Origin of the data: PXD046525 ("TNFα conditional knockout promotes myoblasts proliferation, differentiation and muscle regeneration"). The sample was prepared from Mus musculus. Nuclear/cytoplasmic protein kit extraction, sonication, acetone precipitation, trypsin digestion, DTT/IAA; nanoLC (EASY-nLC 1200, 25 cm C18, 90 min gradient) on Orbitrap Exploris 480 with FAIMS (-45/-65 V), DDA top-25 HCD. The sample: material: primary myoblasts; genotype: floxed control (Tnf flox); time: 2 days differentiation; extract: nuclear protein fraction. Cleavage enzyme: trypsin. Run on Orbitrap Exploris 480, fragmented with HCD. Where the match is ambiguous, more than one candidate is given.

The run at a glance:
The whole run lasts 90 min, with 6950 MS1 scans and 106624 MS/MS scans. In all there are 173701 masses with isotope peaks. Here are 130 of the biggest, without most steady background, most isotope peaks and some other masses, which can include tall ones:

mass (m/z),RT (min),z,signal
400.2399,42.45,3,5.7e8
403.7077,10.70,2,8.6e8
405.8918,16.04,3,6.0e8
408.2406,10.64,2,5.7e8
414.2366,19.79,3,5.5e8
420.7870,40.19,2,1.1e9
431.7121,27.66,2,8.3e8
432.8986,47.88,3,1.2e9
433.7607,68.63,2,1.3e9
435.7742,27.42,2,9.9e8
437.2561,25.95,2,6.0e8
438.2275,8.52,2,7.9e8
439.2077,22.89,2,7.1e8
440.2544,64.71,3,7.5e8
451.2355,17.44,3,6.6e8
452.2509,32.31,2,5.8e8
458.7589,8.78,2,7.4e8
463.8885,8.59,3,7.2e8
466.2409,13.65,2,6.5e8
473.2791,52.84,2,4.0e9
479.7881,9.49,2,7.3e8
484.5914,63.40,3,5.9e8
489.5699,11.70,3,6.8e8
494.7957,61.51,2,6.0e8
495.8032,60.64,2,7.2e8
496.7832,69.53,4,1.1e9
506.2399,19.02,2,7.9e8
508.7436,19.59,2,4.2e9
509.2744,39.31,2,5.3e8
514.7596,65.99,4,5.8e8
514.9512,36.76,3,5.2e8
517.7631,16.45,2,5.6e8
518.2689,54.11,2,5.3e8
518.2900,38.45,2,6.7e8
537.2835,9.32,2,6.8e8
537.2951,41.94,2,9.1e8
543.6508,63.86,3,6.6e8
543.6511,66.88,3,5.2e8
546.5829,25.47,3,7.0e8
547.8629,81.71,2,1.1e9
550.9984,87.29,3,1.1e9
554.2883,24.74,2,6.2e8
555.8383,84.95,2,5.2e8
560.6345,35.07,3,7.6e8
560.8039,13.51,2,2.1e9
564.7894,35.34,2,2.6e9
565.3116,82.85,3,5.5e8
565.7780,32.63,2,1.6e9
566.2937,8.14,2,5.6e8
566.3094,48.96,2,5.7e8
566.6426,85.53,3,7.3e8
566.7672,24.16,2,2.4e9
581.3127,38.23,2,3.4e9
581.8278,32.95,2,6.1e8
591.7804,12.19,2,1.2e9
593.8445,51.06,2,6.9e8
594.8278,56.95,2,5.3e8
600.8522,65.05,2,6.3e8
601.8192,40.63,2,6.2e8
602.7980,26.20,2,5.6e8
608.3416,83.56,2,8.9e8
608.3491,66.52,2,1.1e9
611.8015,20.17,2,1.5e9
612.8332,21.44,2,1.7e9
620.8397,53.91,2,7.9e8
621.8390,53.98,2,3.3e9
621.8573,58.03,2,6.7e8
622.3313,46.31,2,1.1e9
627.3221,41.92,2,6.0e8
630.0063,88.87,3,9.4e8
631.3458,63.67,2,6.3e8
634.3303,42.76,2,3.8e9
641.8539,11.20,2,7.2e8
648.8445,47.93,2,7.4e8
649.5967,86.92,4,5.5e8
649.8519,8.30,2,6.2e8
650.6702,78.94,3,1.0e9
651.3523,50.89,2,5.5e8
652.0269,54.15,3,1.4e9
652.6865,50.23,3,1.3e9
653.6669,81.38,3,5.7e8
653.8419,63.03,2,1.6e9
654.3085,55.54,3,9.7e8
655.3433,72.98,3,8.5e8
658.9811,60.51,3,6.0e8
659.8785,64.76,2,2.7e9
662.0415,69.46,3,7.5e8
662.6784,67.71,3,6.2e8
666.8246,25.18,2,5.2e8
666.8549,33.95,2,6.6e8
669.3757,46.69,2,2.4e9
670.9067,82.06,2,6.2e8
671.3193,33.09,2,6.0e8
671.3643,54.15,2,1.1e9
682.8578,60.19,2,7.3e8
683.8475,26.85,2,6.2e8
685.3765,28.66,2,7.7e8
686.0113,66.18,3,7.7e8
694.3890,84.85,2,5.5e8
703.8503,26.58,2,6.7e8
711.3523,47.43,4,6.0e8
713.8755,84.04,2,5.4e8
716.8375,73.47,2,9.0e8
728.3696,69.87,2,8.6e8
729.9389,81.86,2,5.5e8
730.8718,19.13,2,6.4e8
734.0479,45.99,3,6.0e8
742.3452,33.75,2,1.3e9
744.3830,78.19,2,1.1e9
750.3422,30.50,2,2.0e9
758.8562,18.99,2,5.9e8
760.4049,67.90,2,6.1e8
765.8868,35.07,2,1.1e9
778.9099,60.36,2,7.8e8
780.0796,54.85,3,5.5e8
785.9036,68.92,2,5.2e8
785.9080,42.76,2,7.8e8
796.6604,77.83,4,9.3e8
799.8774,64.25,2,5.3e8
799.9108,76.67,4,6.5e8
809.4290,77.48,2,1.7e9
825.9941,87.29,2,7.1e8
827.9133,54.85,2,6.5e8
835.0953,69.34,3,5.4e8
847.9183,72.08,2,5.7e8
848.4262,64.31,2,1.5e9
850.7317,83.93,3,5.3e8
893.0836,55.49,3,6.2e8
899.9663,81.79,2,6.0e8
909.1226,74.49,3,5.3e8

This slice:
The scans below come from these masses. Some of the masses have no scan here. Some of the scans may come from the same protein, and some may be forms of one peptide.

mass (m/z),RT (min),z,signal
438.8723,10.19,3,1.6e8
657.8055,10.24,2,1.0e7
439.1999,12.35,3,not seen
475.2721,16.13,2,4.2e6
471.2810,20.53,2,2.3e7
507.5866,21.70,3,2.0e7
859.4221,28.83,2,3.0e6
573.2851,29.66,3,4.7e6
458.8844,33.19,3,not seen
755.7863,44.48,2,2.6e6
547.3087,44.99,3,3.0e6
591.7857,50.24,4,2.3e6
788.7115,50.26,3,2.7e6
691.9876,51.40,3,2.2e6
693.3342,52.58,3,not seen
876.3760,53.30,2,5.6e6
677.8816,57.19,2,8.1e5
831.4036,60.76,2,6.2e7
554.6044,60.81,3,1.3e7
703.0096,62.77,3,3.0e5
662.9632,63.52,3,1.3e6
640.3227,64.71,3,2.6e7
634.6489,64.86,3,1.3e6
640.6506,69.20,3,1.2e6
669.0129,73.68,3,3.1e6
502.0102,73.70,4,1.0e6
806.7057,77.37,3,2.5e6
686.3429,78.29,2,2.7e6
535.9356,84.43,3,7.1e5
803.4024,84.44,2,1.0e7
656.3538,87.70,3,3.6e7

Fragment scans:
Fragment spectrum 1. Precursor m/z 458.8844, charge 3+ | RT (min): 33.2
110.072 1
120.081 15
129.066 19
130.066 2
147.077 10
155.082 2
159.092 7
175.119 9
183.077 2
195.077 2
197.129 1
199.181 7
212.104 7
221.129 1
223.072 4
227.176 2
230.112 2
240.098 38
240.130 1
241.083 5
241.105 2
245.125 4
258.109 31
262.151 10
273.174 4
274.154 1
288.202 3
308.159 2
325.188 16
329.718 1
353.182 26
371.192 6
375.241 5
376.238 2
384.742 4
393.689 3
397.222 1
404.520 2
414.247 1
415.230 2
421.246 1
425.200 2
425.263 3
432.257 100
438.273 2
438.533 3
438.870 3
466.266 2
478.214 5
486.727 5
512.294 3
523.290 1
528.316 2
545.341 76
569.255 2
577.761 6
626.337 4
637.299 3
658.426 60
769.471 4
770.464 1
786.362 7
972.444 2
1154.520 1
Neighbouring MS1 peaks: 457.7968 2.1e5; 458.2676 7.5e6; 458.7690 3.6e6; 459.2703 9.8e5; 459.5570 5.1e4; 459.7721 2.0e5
Interpreted peaks:
175.119 y1 +R
288.202 y2 +L
425.263 y3 +H
512.294 y4 +S
626.337 y5 +N
786.362 y6 +C(+57.02)
393.689 y6^2+
972.444 y7 +W
486.727 y7^2+
637.299 y10^2+ +FT(-18.01)A
425.200 y10^3+
478.214 y7-NH3^2+
221.129 a2
110.072 imm(H)
120.081 imm(F)
159.092 imm(W)
Likeliest peptide: TFT(-18.01)AWC(+57.02)NSHLR
Estimated confidence: long shot, 35%

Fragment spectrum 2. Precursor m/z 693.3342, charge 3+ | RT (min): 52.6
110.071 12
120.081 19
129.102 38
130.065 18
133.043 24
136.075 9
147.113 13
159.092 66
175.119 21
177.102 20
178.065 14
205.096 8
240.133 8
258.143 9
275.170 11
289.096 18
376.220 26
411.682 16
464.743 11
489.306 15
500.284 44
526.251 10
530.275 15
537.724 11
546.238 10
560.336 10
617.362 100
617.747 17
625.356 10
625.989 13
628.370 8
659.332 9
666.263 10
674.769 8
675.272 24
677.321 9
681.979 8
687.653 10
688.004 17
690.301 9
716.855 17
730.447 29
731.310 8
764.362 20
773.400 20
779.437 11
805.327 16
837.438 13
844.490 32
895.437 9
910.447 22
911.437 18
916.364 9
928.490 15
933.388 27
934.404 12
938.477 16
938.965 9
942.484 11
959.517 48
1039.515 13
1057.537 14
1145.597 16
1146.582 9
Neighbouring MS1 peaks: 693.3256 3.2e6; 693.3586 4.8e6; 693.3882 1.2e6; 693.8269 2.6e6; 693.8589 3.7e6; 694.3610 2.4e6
Interpreted peaks:
147.113 y1 +K
275.170 y2 +Q
376.220 y3 +T
489.306 y4 +L
560.336 y5 +A
617.362 y6 +G
730.447 y7 +L
844.490 y8 +N
959.517 y9 +D
1145.597 y10 +W
895.437 y15^2+
289.096 b2 +C(+57.02)Q
530.275 b4 +KI
690.301 b5 +C(+57.02)
805.327 b6 +D
933.388 b7 +Q
617.747 b9^2+ +WD
674.769 b10^2+ +N
731.310 b11^2+ +L
129.102 y1-H2O
258.143 y2-NH3
942.484 y9-NH3
916.364 b7-NH3
666.263 b10-NH3^2+
133.043 a1
687.653 precursor-NH3^3+
159.092 imm(W)
Likeliest peptide: C(+57.02)QKIC(+57.02)DQWDNLGALTQK
Estimated confidence: near certain, 99%

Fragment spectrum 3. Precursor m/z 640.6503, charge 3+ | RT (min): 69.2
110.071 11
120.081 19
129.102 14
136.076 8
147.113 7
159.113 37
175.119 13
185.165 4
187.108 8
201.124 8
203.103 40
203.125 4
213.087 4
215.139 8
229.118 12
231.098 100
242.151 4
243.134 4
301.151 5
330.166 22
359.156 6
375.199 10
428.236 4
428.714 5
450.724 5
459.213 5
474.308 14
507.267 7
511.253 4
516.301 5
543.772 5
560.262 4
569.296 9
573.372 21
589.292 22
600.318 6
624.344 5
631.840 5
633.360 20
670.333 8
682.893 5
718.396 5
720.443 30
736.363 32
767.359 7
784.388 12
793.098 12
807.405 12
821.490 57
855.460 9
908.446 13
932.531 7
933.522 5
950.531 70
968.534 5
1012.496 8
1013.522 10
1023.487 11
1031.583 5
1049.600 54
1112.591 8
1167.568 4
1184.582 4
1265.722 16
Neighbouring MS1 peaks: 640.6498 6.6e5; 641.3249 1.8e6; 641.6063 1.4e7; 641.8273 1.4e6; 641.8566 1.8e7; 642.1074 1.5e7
Interpreted peaks:
175.119 y1 +R
375.199 y3 +AE
589.292 y5 +DV
736.363 y6 +F
807.405 y7 +A
908.446 y8 +T
1023.487 y9 +N(+0.98)
359.156 b3 +KDD
569.296 b5 +PL
670.333 b6 +T
784.388 b7 +N
1012.496 b9 +LN(+0.98)
1184.582 b11 +TA
560.262 y10-NH3^2+
767.359 b7-NH3
1167.568 b11-NH3
330.166 int LN(+0.98)T
120.081 imm(F)
Likeliest peptide: KDDPLTNLN(+0.98)TAFDVAER
Estimated confidence: very likely, 95%

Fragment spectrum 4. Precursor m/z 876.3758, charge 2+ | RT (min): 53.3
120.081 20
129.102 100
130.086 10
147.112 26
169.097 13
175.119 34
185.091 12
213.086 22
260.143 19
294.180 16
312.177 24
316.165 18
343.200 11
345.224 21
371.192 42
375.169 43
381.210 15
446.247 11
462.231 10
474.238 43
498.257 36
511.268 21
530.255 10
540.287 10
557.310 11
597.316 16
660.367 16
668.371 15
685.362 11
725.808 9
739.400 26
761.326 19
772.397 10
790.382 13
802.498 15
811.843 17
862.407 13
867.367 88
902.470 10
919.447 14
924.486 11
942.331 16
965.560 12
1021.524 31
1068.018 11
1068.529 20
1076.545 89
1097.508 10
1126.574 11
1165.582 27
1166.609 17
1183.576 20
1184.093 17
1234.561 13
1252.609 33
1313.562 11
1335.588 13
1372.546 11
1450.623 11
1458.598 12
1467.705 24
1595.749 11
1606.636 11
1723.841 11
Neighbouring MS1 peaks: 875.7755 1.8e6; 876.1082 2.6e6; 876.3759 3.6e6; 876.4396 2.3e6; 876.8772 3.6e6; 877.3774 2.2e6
Interpreted peaks:
147.112 y1 +K
294.180 y2 +F
381.210 y3 +S
1097.508 y10
1234.561 y11 +D(+21.98)
1335.588 y12 +T
1450.623 y13 +D
725.808 y13^2+
761.326 y14^2+ +A
811.843 y15^2+ +T
942.331 b9
129.102 y1-H2O
130.086 y1-NH3
213.086 b2-H2O
867.367 precursor-H2O^2+
120.081 imm(F)
Likeliest peptide: ETADTDTADQVMASFK plus a sodium ion in place of a proton (+21.982 Da), site not determined
Estimated confidence: very likely, 90%

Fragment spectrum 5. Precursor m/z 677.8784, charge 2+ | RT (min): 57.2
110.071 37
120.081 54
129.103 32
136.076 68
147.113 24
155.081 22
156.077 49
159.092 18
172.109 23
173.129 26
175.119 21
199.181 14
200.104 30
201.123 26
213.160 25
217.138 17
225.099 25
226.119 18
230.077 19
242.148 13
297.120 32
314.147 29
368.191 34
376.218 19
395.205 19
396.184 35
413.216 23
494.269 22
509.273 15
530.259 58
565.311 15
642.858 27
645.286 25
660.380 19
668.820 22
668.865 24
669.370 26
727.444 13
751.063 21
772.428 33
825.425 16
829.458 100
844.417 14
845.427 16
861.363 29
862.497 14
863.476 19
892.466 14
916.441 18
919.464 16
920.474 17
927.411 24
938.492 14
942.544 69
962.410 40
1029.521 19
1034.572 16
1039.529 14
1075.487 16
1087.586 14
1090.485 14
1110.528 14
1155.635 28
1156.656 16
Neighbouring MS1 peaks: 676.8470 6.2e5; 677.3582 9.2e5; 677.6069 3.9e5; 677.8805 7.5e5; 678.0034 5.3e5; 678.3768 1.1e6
Interpreted peaks:
147.113 y1 +K
376.218 y3 +QT
772.428 y6 +PWI
829.458 y7 +G
942.544 y8 +I
200.104 b2 +QA
314.147 b3 +N
413.216 b4 +V
129.103 y1-H2O
297.120 b3-NH3
395.205 b4-H2O
396.184 b4-NH3
509.273 b5-NH3
565.311 b6-H2O
172.109 a2
668.865 precursor-H2O^2+
669.370 precursor-NH3^2+
159.092 imm(W)
Likeliest peptide: QANVIGPWIQTK
Estimated confidence: near certain, 99%

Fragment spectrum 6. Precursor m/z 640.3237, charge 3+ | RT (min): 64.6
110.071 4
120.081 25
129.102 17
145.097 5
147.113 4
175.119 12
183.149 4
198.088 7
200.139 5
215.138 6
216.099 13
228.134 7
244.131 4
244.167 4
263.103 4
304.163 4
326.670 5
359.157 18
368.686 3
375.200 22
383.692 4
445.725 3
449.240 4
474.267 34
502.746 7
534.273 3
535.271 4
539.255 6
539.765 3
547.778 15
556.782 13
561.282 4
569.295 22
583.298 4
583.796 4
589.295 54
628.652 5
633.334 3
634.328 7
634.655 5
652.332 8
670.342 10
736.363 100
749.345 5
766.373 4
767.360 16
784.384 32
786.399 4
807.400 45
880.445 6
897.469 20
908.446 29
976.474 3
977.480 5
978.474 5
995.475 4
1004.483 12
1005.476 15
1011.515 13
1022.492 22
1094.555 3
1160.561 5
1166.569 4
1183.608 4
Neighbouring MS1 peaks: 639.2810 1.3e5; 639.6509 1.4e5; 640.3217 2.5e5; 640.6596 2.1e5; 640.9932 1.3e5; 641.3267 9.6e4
Compared with scan 3, the neutral mass is about 0.98 Da lighter. Recurring here: scan 3's b6, b7, y1, y3, y5, y6, y7 and y8. Shifted by that mass: that scan's b9 to 1011.515, b11 to 1183.608, y9 to 1022.492.
Interpreted peaks:
175.119 y1 +R
304.163 y2 +E
375.200 y3 +A
474.267 y4 +V
589.295 y5 +D
736.363 y6 +F
368.686 y6^2+
807.400 y7 +A
908.446 y8 +T
1022.492 y9 +N
244.131 b2 +KD
359.157 b3 +D
569.295 b5 +PL
670.342 b6 +T
784.384 b7 +N
897.469 b8 +L
449.240 b8^2+
1011.515 b9 +N
556.782 b10^2+ +T
1183.608 b11 +A
445.725 y8-H2O^2+
1004.483 y9-H2O
502.746 y9-H2O^2+
652.332 b6-H2O
326.670 b6-H2O^2+
766.373 b7-H2O
767.360 b7-NH3
383.692 b7-H2O^2+
880.445 b8-NH3
1094.555 b10-H2O
547.778 b10-H2O^2+
1166.569 b11-NH3
583.298 b11-H2O^2+
198.088 int TN-H2O
200.139 int NL-CO
215.138 int LT
216.099 int TN
228.134 int NL
263.103 int FD
120.081 imm(F)
583.796 b11-H2O^2+ isotope
Likeliest peptide: KDDPLTNLNTAFDVAER
Estimated confidence: near certain, 99%

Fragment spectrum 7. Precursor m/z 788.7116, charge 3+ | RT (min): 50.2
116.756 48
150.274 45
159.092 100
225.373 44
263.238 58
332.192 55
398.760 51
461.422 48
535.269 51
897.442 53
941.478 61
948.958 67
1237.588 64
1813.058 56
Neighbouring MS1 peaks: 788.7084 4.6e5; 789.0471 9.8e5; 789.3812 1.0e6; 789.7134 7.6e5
Interpreted peaks:
941.478 y8
897.442 b8
1237.588 b12
159.092 imm(W)
Likeliest peptide: YLSDLHAPGDPAWQC(+57.02)IGAQHK
Estimated confidence: toss-up, 60%

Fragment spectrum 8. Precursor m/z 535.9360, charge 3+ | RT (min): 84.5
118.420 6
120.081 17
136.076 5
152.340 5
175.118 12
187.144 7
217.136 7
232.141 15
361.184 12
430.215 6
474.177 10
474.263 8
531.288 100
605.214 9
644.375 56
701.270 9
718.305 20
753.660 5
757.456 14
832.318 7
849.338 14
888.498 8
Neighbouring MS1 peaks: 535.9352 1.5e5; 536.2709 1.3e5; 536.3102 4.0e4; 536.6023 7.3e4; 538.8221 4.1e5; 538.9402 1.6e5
Interpreted peaks:
175.118 y1 +R
232.141 y2 +G
361.184 y3 +E
474.263 y4 +L
531.288 y5 +G
644.375 y6 +L
757.456 y7 +I
888.498 y8 +M
474.177 b4
605.214 b5 +M
718.305 b6 +L
849.338 b7 +M
701.270 b6-NH3
832.318 b7-NH3
Likeliest peptide: NAC(+57.02)QMLMILGLEGR
Estimated confidence: near certain, 99%

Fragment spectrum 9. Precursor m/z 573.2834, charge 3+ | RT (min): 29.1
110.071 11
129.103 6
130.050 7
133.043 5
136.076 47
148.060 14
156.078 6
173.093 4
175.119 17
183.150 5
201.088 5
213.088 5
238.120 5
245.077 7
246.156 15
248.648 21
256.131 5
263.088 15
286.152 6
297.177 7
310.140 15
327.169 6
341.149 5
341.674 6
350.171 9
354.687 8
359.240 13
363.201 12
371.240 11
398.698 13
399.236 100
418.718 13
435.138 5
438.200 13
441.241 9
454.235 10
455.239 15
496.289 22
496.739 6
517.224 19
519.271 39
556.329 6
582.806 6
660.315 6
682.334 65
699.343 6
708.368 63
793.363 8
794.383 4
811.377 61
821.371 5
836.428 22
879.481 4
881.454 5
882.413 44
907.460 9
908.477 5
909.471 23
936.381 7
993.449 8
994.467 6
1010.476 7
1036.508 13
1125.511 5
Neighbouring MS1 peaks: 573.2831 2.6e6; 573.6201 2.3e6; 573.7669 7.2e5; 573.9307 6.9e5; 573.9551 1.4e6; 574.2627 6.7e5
Interpreted peaks:
175.119 y1 +R
246.156 y2 +A
359.240 y3 +I
519.271 y4 +C(+57.02)
682.334 y5 +Y
341.674 y5^2+
811.377 y6 +E
882.413 y7 +A
1010.476 y8 +Q
1125.511 y9 +D
286.152 b2 +RE
399.236 b3 +L
496.289 b4 +P
248.648 b4^2+
297.177 b5^2+ +P
708.368 b6 +D
354.687 b6^2+
836.428 b7 +Q
418.718 b7^2+
907.460 b8 +A
454.235 b8^2+
1036.508 b9 +E
793.363 y6-H2O
993.449 y8-NH3
496.739 y8-H2O^2+
371.240 a3
173.093 int AE-CO
201.088 int AE
213.088 int PD
310.140 int PPD
438.200 int PPDQ
133.043 imm(C(cam))
136.076 imm(Y)
Likeliest peptide: RELPPDQAEYC(+57.02)IAR
Estimated confidence: near certain, 99%

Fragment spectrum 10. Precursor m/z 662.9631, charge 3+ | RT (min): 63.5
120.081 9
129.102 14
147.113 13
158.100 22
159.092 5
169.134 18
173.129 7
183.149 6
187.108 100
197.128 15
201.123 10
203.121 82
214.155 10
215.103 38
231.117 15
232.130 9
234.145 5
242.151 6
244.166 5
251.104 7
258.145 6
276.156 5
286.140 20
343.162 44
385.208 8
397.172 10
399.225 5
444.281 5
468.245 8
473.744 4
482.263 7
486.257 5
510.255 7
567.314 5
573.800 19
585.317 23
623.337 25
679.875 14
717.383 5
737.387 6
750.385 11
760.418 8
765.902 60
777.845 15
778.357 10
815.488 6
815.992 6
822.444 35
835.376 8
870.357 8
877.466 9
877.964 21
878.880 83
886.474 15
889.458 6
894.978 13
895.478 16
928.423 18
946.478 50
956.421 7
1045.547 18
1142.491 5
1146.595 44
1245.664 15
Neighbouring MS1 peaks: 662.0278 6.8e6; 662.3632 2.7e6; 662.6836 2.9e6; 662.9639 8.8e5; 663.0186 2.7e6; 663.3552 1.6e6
Interpreted peaks:
147.113 y1 +K
276.156 y2 +E
956.421 y8
1142.491 y9 +W
777.845 y13^2+
835.376 y14^2+ +D
878.880 y15^2+ +S
928.423 y16^2+ +V
231.117 b2 +MV
129.102 y1-H2O
258.145 y2-H2O
870.357 y15-NH3^2+
203.121 a2
343.162 int DIN
159.092 imm(W)
Likeliest peptide: MVSDINNAWGC(+57.02)LEQAEK + a sodium ion in place of a proton (+21.982 Da) (site open)
Estimated confidence: very likely, 90%

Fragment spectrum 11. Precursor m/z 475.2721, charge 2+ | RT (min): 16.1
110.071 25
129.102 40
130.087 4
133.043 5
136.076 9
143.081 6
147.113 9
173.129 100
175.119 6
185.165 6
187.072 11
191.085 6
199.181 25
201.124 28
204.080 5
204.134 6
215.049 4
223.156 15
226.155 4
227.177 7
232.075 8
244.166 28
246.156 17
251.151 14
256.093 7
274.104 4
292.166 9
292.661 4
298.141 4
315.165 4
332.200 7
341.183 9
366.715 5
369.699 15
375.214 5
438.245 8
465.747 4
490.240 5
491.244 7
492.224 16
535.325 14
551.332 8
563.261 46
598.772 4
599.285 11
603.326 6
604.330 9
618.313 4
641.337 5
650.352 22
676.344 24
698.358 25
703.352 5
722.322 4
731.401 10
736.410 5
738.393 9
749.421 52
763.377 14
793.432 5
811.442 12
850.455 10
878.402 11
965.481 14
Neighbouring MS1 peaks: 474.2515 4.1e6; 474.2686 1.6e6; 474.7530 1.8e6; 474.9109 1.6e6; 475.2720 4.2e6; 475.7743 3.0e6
Interpreted peaks:
147.113 y1 +K
244.166 y2 +P
535.325 y4 +YK
650.352 y5 +N(+0.98)
749.421 y6 +V
375.214 y6^2+
201.124 b2 +SI
129.102 y1-H2O
130.087 y1-NH3
226.155 y2-H2O
173.129 a2
136.076 imm(Y)
Likeliest peptide: SIVN(+0.98)YKPK
Estimated confidence: near certain, 99%

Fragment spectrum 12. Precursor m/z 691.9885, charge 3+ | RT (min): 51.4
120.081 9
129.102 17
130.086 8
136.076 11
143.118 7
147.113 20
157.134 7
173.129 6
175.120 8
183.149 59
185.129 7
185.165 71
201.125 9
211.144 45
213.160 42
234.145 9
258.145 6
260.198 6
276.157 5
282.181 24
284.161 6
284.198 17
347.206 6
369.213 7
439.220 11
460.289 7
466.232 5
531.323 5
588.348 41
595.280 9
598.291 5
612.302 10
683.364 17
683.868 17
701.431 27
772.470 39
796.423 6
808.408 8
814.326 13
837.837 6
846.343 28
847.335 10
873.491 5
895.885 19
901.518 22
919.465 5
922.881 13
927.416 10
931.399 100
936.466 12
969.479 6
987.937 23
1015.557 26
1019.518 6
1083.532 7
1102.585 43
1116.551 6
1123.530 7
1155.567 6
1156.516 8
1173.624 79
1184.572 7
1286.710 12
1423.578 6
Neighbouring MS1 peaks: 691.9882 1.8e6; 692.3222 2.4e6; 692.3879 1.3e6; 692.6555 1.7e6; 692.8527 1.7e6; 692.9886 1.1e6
Interpreted peaks:
147.113 y1 +K
276.157 y2 +E
439.220 y3 +Y
814.326 y6 +MED
927.416 y7 +L
846.343 y13^2+
895.885 y14^2+ +V
931.399 y15^2+ +A
987.937 y16^2+ +L
213.160 b2 +VL
284.198 b3 +A
129.102 y1-H2O
130.086 y1-NH3
258.145 y2-H2O
837.837 y13-NH3^2+
922.881 y15-NH3^2+
185.165 a2
136.076 imm(Y)
Likeliest peptide: VLAVNQENEQLMEDYEK plus a sodium ion in place of a proton (+21.982 Da), site not determined
Estimated confidence: very likely, 90%

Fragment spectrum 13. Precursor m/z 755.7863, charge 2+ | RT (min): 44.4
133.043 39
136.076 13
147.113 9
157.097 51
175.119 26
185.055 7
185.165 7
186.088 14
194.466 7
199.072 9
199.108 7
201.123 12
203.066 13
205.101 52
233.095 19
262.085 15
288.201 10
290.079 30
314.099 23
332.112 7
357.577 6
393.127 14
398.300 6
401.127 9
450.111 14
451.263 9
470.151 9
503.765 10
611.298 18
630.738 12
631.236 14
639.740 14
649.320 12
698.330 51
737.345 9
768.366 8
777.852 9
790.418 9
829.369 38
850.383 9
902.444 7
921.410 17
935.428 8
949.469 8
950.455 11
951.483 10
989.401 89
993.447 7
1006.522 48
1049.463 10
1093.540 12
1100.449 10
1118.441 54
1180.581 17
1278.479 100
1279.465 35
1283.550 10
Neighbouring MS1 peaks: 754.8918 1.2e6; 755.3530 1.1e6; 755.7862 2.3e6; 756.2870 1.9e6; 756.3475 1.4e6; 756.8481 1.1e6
Interpreted peaks:
175.119 y1 +R
288.201 y2 +L
451.263 y3 +Y
611.298 y4 +C(+57.02)
698.330 y5 +S
829.369 y6 +M
989.401 y7 +C(+57.02)
1118.441 y8 +E
1278.479 y9 +C(+57.02)
639.740 y9^2+
233.095 b2 +TM
393.127 b3 +C(+57.02)
630.738 y9-H2O^2+
205.101 a2
262.085 int C(+57.02)E-CO
290.079 int C(+57.02)E
450.111 int C(+57.02)EC(+57.02)
133.043 imm(C(cam))
136.076 imm(Y)
631.236 y9-H2O^2+ isotope
Likeliest peptide: TMC(+57.02)EC(+57.02)MSC(+57.02)YLR
Estimated confidence: near certain, 99%

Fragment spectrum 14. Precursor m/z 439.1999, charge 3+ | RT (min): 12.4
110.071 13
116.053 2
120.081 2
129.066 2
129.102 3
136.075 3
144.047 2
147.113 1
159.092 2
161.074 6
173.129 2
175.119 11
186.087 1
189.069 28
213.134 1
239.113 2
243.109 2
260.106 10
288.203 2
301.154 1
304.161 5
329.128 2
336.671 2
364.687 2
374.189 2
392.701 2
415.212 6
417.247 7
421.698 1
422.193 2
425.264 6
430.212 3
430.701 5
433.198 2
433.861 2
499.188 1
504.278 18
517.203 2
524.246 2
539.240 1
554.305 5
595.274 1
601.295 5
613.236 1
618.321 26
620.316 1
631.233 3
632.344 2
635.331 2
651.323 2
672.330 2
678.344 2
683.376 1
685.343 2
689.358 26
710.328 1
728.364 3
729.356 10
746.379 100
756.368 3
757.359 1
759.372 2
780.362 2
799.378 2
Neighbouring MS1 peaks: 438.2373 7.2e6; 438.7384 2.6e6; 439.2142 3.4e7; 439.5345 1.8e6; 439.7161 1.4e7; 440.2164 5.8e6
Interpreted peaks:
175.119 y1 +R
288.203 y2 +I
425.264 y3 +H
213.134 y3^2+
554.305 y4 +E
685.343 y5 +M
799.378 y6 +N
539.240 y8^2+ +N(+0.98)Y
239.113 b2 +HT
517.203 b4 +N(+0.98)Y
499.188 b4-H2O
613.236 b5-H2O
433.198 precursor-H2O^3+
110.071 imm(H)
136.075 imm(Y)
Likeliest peptide: HTN(+0.98)YNMEHIR
Estimated confidence: very likely, 85%

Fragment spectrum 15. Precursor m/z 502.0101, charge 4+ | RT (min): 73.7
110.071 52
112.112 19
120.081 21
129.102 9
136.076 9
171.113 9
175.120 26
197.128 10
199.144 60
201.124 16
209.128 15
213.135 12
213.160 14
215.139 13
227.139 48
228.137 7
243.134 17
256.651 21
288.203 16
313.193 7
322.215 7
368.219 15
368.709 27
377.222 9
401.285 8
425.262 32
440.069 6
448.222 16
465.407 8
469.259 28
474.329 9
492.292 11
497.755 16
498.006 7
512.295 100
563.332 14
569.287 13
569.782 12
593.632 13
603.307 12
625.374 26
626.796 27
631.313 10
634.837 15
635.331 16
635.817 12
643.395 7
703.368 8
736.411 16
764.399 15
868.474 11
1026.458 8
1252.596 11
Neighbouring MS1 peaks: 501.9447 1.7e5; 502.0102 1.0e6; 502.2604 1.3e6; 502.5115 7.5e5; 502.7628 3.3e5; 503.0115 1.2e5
Interpreted peaks:
175.120 y1 +R
288.203 y2 +L
425.262 y3 +H
213.135 y3^2+
512.295 y4 +S
256.651 y4^2+
625.374 y5 +L
313.193 y5^2+
209.128 y5^3+
377.222 y6^2+ +Q
868.474 y7 +D
634.837 y11^2+
703.368 y12^2+ +H
593.632 y15^3+ +IEM
227.139 b2 +(+26.02)-IS
469.259 b4 +IE
448.222 b8^2+
569.287 b10^2+ +LE
1252.596 b11 +D
626.796 b11^2+
736.411 y6-NH3
368.219 y6-H2O^2+
368.709 y6-NH3^2+
322.215 b3-H2O
112.112 a1
199.144 a2
497.755 precursor-NH3^4+
197.128 int TL-H2O
201.124 int SI
215.139 int TL
243.134 int IE
110.071 imm(H)
498.006 precursor-NH3^4+ isotope
Likeliest peptide: (+26.02)-ISIEMHGTLEDQLSHLR
Estimated confidence: very likely, 85%

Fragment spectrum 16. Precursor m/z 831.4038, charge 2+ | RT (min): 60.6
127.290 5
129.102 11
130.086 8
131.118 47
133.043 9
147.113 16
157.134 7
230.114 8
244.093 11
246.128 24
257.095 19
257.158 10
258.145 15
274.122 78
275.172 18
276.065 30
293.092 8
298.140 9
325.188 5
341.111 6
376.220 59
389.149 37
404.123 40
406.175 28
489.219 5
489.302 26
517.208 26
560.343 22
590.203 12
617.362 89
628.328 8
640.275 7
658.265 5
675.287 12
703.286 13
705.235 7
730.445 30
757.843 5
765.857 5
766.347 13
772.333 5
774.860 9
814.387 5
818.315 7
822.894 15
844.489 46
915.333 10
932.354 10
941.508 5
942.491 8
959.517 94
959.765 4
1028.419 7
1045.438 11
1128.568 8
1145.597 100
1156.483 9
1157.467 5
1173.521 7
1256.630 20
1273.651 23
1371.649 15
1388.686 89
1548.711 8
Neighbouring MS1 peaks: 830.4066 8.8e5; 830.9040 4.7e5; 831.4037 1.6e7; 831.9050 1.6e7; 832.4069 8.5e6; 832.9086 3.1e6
Against scan 2, this peptide measures about 416.19 Da lighter. Recurring here: scan 2's y3, y4, y5, y6, y7, y8, y9 and y10. Shifted by that mass: that scan's b6 to 389.149 (b3 here), b7 to 517.208 (b4 here).
Interpreted peaks:
147.113 y1 +K
275.172 y2 +Q
376.220 y3 +T
489.302 y4 +L
560.343 y5 +A
617.362 y6 +G
730.445 y7 +L
844.489 y8 +N
959.517 y9 +D
1145.597 y10 +W
1273.651 y11 +Q
1388.686 y12 +D
1548.711 y13 +C(+57.02)
774.860 y13^2+
274.122 b2 +IC(+57.02)
389.149 b3 +D
517.208 b4 +Q
703.286 b5 +W
818.315 b6 +D
932.354 b7 +N
1045.438 b8 +L
129.102 y1-H2O
130.086 y1-NH3
258.145 y2-NH3
941.508 y9-H2O
942.491 y9-NH3
1128.568 y10-NH3
1256.630 y11-NH3
628.328 y11-H2O^2+
1371.649 y12-NH3
765.857 y13-H2O^2+
766.347 y13-NH3^2+
915.333 b7-NH3
1028.419 b8-NH3
1156.483 b10-NH3
246.128 a2
822.894 precursor-NH3^2+
230.114 int TQ
244.093 int DQ
276.065 int C(+57.02)D
404.123 int C(+57.02)DQ
590.203 int C(+57.02)DQW
133.043 imm(C(cam))
Likeliest peptide: IC(+57.02)DQWDNLGALTQK
Estimated confidence: near certain, 99%

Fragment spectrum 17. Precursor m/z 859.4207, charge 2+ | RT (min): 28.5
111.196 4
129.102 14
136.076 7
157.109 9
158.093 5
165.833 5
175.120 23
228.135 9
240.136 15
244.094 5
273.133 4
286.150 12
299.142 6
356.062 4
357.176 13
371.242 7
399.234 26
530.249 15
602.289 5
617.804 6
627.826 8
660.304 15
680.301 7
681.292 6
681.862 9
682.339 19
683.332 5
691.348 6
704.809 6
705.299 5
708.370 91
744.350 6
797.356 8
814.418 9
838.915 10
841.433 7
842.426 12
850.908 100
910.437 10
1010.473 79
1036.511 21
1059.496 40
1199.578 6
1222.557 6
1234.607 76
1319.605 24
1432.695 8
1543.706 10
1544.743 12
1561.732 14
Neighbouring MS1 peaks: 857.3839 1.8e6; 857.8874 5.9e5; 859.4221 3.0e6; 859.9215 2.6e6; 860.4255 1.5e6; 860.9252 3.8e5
The same neutral mass as scan 9, in a different charge state. The peaks in common include scan 9's b2, b3, b6, b9, y1, y5 and y8.
Interpreted peaks:
175.120 y1 +R
682.339 y5
1010.473 y8 +QAE
1222.557 y10 +PD
1319.605 y11 +P
660.304 y11^2+
1432.695 y12 +L
1561.732 y13 +E
286.150 b2 +RE
399.234 b3 +L
708.370 b6 +PPD
1036.511 b9 +QAE
1199.578 b10 +Y
680.301 b11^2+ +C(+57.02)
1543.706 b13 +IA
157.109 y1-H2O
158.093 y1-NH3
691.348 b6-NH3
371.242 a3
850.908 precursor-NH3^2+
244.094 int DQ
136.076 imm(Y)
Likeliest peptide: RELPPDQAEYC(+57.02)IAR
Estimated confidence: near certain, 99%

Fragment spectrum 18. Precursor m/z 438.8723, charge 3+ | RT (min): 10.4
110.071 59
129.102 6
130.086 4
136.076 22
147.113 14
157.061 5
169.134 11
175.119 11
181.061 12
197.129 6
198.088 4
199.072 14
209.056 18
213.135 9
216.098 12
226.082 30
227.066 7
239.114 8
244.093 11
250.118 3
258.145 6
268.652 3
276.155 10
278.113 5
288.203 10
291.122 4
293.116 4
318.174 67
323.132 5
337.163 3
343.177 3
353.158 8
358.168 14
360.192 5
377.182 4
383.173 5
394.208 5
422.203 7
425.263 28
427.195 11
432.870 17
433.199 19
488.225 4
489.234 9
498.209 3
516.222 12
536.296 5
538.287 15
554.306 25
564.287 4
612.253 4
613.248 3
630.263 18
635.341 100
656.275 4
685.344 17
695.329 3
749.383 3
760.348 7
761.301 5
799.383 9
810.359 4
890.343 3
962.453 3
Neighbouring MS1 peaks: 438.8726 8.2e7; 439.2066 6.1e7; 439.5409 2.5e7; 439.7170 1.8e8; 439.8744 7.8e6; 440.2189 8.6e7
Compared with scan 14, this peptide measures about 0.98 Da lighter. Shared peaks include that scan's b2, y1, y2, y3, y3^2+, y4, y5 and y6. Moved by the same mass: scan 14's b4 to 516.222.
Interpreted peaks:
175.119 y1 +R
288.203 y2 +I
425.263 y3 +H
213.135 y3^2+
554.306 y4 +E
685.344 y5 +M
343.177 y5^2+
799.383 y6 +N
962.453 y7 +Y
239.114 b2 +HT
353.158 b3 +N
516.222 b4 +Y
630.263 b5 +N
761.301 b6 +M
890.343 b7 +E
536.296 y4-H2O
268.652 y4-H2O^2+
498.209 b4-H2O
612.253 b5-H2O
488.225 a4
432.870 precursor-H2O^3+
433.199 precursor-NH3^3+
110.071 imm(H)
136.076 imm(Y)
Likeliest peptide: HTNYNMEHIR
Estimated confidence: near certain, 99%

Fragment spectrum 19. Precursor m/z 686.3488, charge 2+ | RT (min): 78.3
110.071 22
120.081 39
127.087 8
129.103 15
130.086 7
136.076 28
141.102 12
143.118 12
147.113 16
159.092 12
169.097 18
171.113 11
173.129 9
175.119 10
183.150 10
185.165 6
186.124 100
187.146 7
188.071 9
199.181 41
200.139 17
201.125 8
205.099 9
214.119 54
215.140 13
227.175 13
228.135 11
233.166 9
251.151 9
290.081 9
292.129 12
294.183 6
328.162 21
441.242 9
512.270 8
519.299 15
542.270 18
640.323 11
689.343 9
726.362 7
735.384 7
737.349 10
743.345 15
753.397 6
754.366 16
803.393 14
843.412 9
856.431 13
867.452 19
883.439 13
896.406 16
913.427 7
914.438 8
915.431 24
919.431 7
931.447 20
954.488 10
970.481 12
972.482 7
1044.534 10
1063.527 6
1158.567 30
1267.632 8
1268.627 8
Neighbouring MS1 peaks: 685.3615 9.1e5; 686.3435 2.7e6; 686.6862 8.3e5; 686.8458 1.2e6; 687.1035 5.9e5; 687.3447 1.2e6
Interpreted peaks:
205.099 y1 +W
292.129 y2 +S
542.270 y4 +HI
689.343 y5 +F
803.393 y6 +N
931.447 y7 +Q
1044.534 y8 +I
1158.567 y9 +N
214.119 b2 +NV
328.162 b3 +N
441.242 b4 +I
913.427 y7-H2O
1063.527 b9-NH3
186.124 a2
173.129 int IS-CO
200.139 int NI-CO
201.125 int IS
228.135 int NI
251.151 int HI
110.071 imm(H)
120.081 imm(F)
159.092 imm(W)
914.438 y7-H2O isotope
Likeliest peptide: NVNIQNFHISW
Estimated confidence: near certain, 99%

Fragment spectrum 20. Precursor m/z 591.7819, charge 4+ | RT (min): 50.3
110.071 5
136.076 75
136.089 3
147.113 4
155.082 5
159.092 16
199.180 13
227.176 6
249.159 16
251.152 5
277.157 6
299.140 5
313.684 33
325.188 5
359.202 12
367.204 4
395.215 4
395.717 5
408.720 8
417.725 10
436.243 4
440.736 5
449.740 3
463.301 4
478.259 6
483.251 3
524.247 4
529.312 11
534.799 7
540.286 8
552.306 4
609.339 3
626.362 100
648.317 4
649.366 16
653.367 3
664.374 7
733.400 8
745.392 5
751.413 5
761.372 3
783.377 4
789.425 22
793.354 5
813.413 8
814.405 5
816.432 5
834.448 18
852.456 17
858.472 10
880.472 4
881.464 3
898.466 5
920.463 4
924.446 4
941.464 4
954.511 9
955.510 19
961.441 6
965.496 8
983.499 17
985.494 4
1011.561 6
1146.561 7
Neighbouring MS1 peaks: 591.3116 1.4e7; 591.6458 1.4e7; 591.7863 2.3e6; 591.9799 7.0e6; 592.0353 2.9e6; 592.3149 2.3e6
Interpreted peaks:
147.113 y1 +K
540.286 y5
653.367 y6 +I
813.413 y7 +C(+57.02)
941.464 y8 +Q
648.317 y11^2+ +PAW
277.157 b2 +YL
924.446 y8-NH3
249.159 a2
110.071 imm(H)
136.076 imm(Y)
159.092 imm(W)
Likeliest peptide: YLSDLHAPGDPAWQC(+57.02)IGAQHK
Estimated confidence: very likely, 90%
Likely interfering peptide: HIVLSGGSTMYPGLPSR [z=3] - b2 251.152, y3 359.202, b4 463.301, y5 529.312, y6 626.362, b7 664.374, b8 751.413, y7 789.425, b9 852.456, y8 920.463, b10 983.499, b11 1146.561

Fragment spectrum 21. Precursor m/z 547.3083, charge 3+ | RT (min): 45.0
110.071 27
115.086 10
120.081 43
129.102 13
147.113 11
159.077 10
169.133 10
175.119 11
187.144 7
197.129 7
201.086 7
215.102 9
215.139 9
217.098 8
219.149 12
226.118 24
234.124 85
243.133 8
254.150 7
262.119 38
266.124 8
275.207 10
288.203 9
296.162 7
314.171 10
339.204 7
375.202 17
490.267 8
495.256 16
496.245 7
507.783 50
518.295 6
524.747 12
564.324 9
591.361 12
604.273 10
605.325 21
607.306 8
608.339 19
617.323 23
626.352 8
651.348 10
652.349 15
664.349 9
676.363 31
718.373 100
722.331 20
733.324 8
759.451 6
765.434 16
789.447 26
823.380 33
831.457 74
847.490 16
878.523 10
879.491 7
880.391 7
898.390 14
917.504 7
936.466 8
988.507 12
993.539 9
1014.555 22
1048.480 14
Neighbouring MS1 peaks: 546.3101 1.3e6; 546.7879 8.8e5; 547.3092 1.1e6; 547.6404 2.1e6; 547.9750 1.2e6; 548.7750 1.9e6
Interpreted peaks:
147.113 y1 +K
275.207 y2 +K
518.295 y5 +GAD
605.325 y6 +S
676.363 y7 +A
789.447 y8 +L
917.504 y9 +Q
1014.555 y10 +P
507.783 y10^2+
564.324 y11^2+ +L
626.352 b6
129.102 y1-H2O
296.162 b3-NH3
495.256 b5-H2O
496.245 b5-NH3
608.339 b6-H2O
314.171 int ALE
339.204 int LPQ
Likeliest peptide: QALEALPQLASGADKK
Estimated confidence: near certain, 99%
Likely interfering peptide: NFITAEELR [z=2] - y1 175.119, b2 262.119, y2 288.203, b3 375.202, y5 617.323, y6 718.373, y7 831.457

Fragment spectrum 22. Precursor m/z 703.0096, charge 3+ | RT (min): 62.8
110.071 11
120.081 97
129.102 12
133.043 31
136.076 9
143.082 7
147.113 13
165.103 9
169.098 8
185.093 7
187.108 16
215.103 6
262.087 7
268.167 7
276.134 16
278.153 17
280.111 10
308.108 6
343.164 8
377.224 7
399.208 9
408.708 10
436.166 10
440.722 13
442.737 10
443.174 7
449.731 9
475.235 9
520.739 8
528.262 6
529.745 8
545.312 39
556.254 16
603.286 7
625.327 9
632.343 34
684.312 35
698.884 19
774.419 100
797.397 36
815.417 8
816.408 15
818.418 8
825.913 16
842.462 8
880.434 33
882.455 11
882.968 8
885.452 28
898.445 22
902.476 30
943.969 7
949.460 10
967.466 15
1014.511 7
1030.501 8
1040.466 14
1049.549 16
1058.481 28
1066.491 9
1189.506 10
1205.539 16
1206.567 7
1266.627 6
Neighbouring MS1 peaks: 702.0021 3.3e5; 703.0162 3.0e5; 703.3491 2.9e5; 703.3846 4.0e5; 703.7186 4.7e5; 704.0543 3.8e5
Interpreted peaks:
147.113 y1 +K
278.153 y2 +M
377.224 y3 +V
545.312 y5 +PA
632.343 y6 +S
774.419 y8 +AA
902.476 y9 +Q
1049.549 y10 +F
443.174 b4
556.254 b5 +L
684.312 b6 +Q
797.397 b7 +L
399.208 b7^2+
898.445 b8 +T
449.731 b8^2+
1058.481 b9 +C(+57.02)
529.745 b9^2+
1205.539 b10 +F
603.286 b10^2+
129.102 y1-H2O
885.452 y9-NH3
442.737 y9-H2O^2+
880.434 b8-H2O
440.722 b8-H2O^2+
1040.466 b9-H2O
520.739 b9-H2O^2+
528.262 a5
143.082 int AA
169.098 int PA
185.093 int SP
262.087 int TC(+57.02)
268.167 int PAV
276.134 int FQ
280.111 int C(+57.02)F-CO
308.108 int C(+57.02)F
436.166 int C(+57.02)FQ
110.071 imm(H)
120.081 imm(F)
133.043 imm(C(cam))
Likeliest peptide: SSMHLQLTC(+57.02)FQAASPAVMK
Estimated confidence: near certain, 99%

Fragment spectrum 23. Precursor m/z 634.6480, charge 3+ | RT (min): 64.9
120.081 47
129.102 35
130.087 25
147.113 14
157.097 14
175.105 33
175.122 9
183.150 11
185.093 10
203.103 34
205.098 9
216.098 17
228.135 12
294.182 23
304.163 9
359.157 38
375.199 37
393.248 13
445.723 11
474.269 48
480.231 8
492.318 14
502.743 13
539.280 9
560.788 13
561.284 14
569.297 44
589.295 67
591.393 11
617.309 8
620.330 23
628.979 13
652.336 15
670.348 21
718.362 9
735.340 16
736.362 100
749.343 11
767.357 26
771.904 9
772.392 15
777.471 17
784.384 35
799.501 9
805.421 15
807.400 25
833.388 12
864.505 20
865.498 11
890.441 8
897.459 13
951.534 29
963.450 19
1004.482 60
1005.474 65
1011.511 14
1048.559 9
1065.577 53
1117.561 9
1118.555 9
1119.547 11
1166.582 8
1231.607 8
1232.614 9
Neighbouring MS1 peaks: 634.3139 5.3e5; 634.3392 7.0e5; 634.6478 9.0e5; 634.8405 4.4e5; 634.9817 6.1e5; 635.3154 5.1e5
Compared with scan 6, the neutral mass is about 17.03 Da lighter. The peaks in common include scan 6's b8, y1, y2, y3, y4, y5, y6 and y7. Moved by the same mass: that scan's b11 to 1166.582, y9 to 1005.474.
Interpreted peaks:
175.122 y1 +R
304.163 y2 +E
375.199 y3 +A
474.269 y4 +V
589.295 y5 +D
736.362 y6 +F
807.400 y7 +A
1005.474 y9 +N(-17.03)T
1118.555 y10 +L
1232.614 y11 +N
772.392 y14^2+ +PLT
359.157 b3 +KDD
569.297 b5 +PL
670.348 b6 +T
784.384 b7 +N
897.459 b8 +L
1166.582 b11 +N(-17.03)TA
718.362 y6-H2O
890.441 y8-H2O
445.723 y8-H2O^2+
652.336 b6-H2O
767.357 b7-NH3
628.979 precursor-NH3^3+
216.098 int TN
228.135 int NL
120.081 imm(F)
Likeliest peptide: KDDPLTNLN(-17.03)TAFDVAER
Estimated confidence: likely, 70%

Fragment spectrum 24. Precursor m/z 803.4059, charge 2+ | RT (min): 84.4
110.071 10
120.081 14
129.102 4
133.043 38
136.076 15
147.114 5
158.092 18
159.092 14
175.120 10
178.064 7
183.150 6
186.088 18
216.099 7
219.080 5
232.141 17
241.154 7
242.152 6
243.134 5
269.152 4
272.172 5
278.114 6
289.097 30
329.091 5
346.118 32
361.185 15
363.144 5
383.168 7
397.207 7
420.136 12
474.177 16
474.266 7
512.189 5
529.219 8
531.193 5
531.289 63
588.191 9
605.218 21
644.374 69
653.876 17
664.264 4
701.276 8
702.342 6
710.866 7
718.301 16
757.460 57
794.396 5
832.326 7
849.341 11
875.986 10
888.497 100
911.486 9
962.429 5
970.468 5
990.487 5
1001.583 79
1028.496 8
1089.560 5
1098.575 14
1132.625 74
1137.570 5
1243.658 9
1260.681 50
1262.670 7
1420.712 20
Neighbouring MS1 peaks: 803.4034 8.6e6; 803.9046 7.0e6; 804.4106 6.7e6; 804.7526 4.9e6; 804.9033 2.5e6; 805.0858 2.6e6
The same neutral mass as scan 8, in a different charge state and at about the same time. Recurring here: scan 8's y1, y2, y3, y4, y5, y6, y7 and y8.
Interpreted peaks:
175.120 y1 +R
232.141 y2 +G
361.185 y3 +E
474.266 y4 +L
531.289 y5 +G
644.374 y6 +L
757.460 y7 +I
888.497 y8 +M
1001.583 y9 +L
1132.625 y10 +M
1260.681 y11 +Q
1420.712 y12 +C(+57.02)
710.866 y12^2+
186.088 b2 +NA
346.118 b3 +C(+57.02)
474.177 b4 +Q
605.218 b5 +M
718.301 b6 +L
849.341 b7 +M
962.429 b8 +I
1243.658 y11-NH3
702.342 y12-NH3^2+
329.091 b3-NH3
588.191 b5-NH3
701.276 b6-NH3
158.092 a2
794.396 precursor-H2O^2+
243.134 int LE
289.097 int C(+57.02)Q
420.136 int C(+57.02)QM
133.043 imm(C(cam))
Likeliest peptide: NAC(+57.02)QMLMILGLEGR
Estimated confidence: very likely, 90%

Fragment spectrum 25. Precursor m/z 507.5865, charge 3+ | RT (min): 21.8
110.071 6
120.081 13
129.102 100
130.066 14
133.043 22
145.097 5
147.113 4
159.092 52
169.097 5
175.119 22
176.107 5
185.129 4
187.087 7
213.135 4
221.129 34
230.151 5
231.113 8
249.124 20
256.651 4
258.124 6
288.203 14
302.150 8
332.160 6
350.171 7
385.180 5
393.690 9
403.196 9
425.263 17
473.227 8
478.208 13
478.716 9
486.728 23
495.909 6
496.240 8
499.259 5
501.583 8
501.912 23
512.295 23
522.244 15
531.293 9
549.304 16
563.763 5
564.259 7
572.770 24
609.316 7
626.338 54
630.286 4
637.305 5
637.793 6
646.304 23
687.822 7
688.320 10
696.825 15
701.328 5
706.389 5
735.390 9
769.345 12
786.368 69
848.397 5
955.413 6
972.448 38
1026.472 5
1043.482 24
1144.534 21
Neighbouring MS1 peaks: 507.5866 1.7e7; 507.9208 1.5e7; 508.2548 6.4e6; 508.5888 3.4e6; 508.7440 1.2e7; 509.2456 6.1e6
Interpreted peaks:
175.119 y1 +R
288.203 y2 +L
425.263 y3 +H
213.135 y3^2+
512.295 y4 +S
256.651 y4^2+
626.338 y5 +N
786.368 y6 +C(+57.02)
393.690 y6^2+
972.448 y7 +W
486.728 y7^2+
1043.482 y8 +A
522.244 y8^2+
1144.534 y9 +T
572.770 y9^2+
646.304 y10^2+ +F
696.825 y11^2+ +T
230.151 b2 +KT
549.304 b5 +FTA
735.390 b6 +W
609.316 y5-NH3
769.345 y6-NH3
955.413 y7-NH3
563.763 y9-H2O^2+
564.259 y9-NH3^2+
637.305 y10-H2O^2+
637.793 y10-NH3^2+
687.822 y11-H2O^2+
688.320 y11-NH3^2+
531.293 b5-H2O
501.583 precursor-H2O^3+
501.912 precursor-NH3^3+
221.129 int TF-CO
231.113 int TF-H2O
249.124 int TF
258.124 int AW
332.160 int TFT-H2O
350.171 int TFT
110.071 imm(H)
120.081 imm(F)
133.043 imm(C(cam))
159.092 imm(W)
Likeliest peptide: KTFTAWC(+57.02)NSHLR
Estimated confidence: near certain, 99%

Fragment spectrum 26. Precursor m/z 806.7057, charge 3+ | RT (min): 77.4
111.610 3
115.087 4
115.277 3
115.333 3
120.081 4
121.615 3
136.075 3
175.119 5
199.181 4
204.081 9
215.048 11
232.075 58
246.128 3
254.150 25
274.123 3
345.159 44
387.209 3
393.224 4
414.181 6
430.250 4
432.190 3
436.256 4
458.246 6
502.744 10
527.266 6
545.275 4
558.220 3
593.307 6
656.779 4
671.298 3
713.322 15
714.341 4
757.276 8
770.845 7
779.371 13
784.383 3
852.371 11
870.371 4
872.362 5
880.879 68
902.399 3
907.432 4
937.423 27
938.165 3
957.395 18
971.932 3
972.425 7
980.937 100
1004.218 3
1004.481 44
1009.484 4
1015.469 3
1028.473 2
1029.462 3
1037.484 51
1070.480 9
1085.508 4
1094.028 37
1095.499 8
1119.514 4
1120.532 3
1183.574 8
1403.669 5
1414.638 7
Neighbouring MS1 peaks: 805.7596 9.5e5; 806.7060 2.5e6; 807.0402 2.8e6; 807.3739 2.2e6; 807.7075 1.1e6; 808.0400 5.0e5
Interpreted peaks:
175.119 y1 +R
393.224 y3 +FA
593.307 y5 +AE
779.371 y7 +GE
907.432 y8 +Q
1004.481 y9 +P
502.744 y9^2+
1119.514 y10 +D
1403.669 y13 +IGN
770.845 y14^2+ +D(+21.98)
852.371 y15^2+ +Y
880.879 y16^2+ +G
937.423 y17^2+ +L
980.937 y18^2+ +S
1037.484 y19^2+ +I
1094.028 y20^2+ +L
232.075 b2 +AC(+57.02)
345.159 b3 +L
458.246 b4 +I
545.275 b5 +S
1015.469 b9
1414.638 b13
872.362 y16-NH3^2+
971.932 y18-H2O^2+
972.425 y18-NH3^2+
1028.473 y19-H2O^2+
1085.508 y20-NH3^2+
527.266 b5-H2O
204.081 a2
430.250 a4
246.128 int C(+57.02)L-CO
274.123 int C(+57.02)L
387.209 int C(+57.02)LI
120.081 imm(F)
136.075 imm(Y)
Likeliest peptide: AC(+57.02)LISLGYDIGNDPQGEAEFAR with a sodium ion in place of a proton (+21.982 Da) (unlocalised)
Estimated confidence: very likely, 90%

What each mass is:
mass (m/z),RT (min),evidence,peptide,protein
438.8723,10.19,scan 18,HTNYNMEHIR,Actn1
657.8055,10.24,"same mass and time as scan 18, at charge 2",HTNYNMEHIR,Actn1
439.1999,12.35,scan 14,HTN(+0.98)YNMEHIR,Actn1
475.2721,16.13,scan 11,SIVN(+0.98)YKPK,Actn1
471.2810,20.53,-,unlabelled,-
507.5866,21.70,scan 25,KTFTAWC(+57.02)NSHLR,Actn1 (or a close relative)
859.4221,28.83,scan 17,RELPPDQAEYC(+57.02)IAR,Actn1 (or a close relative)
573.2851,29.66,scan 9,RELPPDQAEYC(+57.02)IAR,Actn1 (or a close relative)
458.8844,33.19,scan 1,TFT(-18.01)AWC(+57.02)NSHLR (only a guess),"Actn1 (or a close relative), if the peptide is right"
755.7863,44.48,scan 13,TMC(+57.02)EC(+57.02)MSC(+57.02)YLR,Cul3
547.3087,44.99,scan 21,QALEALPQLASGADKK,Exoc2
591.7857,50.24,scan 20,YLSDLHAPGDPAWQC(+57.02)IGAQHK,Exoc2
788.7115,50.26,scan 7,YLSDLHAPGDPAWQC(+57.02)IGAQHK (uncertain),"Exoc2, if the peptide is right"
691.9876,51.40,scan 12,"VLAVNQENEQLMEDYEK plus a sodium ion in place of a proton (+21.982 Da), site not determined",Actn1
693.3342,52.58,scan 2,C(+57.02)QKIC(+57.02)DQWDNLGALTQK,Actn1
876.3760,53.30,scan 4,ETADTDTADQVMASFK with a sodium ion in place of a proton (+21.982 Da) (unlocalised),Actn1
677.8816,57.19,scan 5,QANVIGPWIQTK,Actn1
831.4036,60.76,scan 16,IC(+57.02)DQWDNLGALTQK,Actn1
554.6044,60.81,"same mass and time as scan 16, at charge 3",IC(+57.02)DQWDNLGALTQK,Actn1
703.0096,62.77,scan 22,SSMHLQLTC(+57.02)FQAASPAVMK,Exoc2
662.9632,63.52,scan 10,"MVSDINNAWGC(+57.02)LEQAEK plus a sodium ion in place of a proton (+21.982 Da), site not determined",Actn1
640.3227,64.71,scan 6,KDDPLTNLNTAFDVAER,Actn1
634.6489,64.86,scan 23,KDDPLTNLN(-17.03)TAFDVAER (uncertain),"Actn1, if the peptide is right"
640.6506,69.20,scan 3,KDDPLTNLN(+0.98)TAFDVAER,Actn1
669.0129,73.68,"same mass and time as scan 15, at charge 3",(+26.02)-ISIEMHGTLEDQLSHLR,Actn1
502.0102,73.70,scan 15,(+26.02)-ISIEMHGTLEDQLSHLR,Actn1
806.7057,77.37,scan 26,AC(+57.02)LISLGYDIGNDPQGEAEFAR + a sodium ion in place of a proton (+21.982 Da) (site open),Actn1
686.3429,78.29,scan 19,NVNIQNFHISW,Actn1
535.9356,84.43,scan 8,NAC(+57.02)QMLMILGLEGR,Cul3
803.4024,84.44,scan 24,NAC(+57.02)QMLMILGLEGR,Cul3
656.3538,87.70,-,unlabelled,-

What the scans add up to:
- Scans 2, 3, 4, 5, 6, 9, 10, 11, 12, 14, 15, 16, 17, 18, 19, 25 and 26: 14 peptides of Alpha-actinin-1 (Actn1, Q7TPR4). These scans cover residues 35-46, 163-173, 198-214, 265-281, 360-376, 476-492, 638-649, 656-672, 677-684, 705-714, 773-794, 819-834 and 850-863 of its 892 residues. 2 of the peptides could also come from a close relative. Scans 1 and 23 may belong here too.
- Scans 8, 13 and 24: 2 peptides of Cullin-3 (Cul3, Q9JLV5). These scans cover residues 185-198 and 312-322 of its 768 residues.
- Scans 20, 21 and 22: 3 peptides of Exocyst complex component 2 (Exoc2, Q9D4H1). These scans cover residues 359-379, 879-894 and 905-923 of its 924 residues. Scan 7 may belong here too.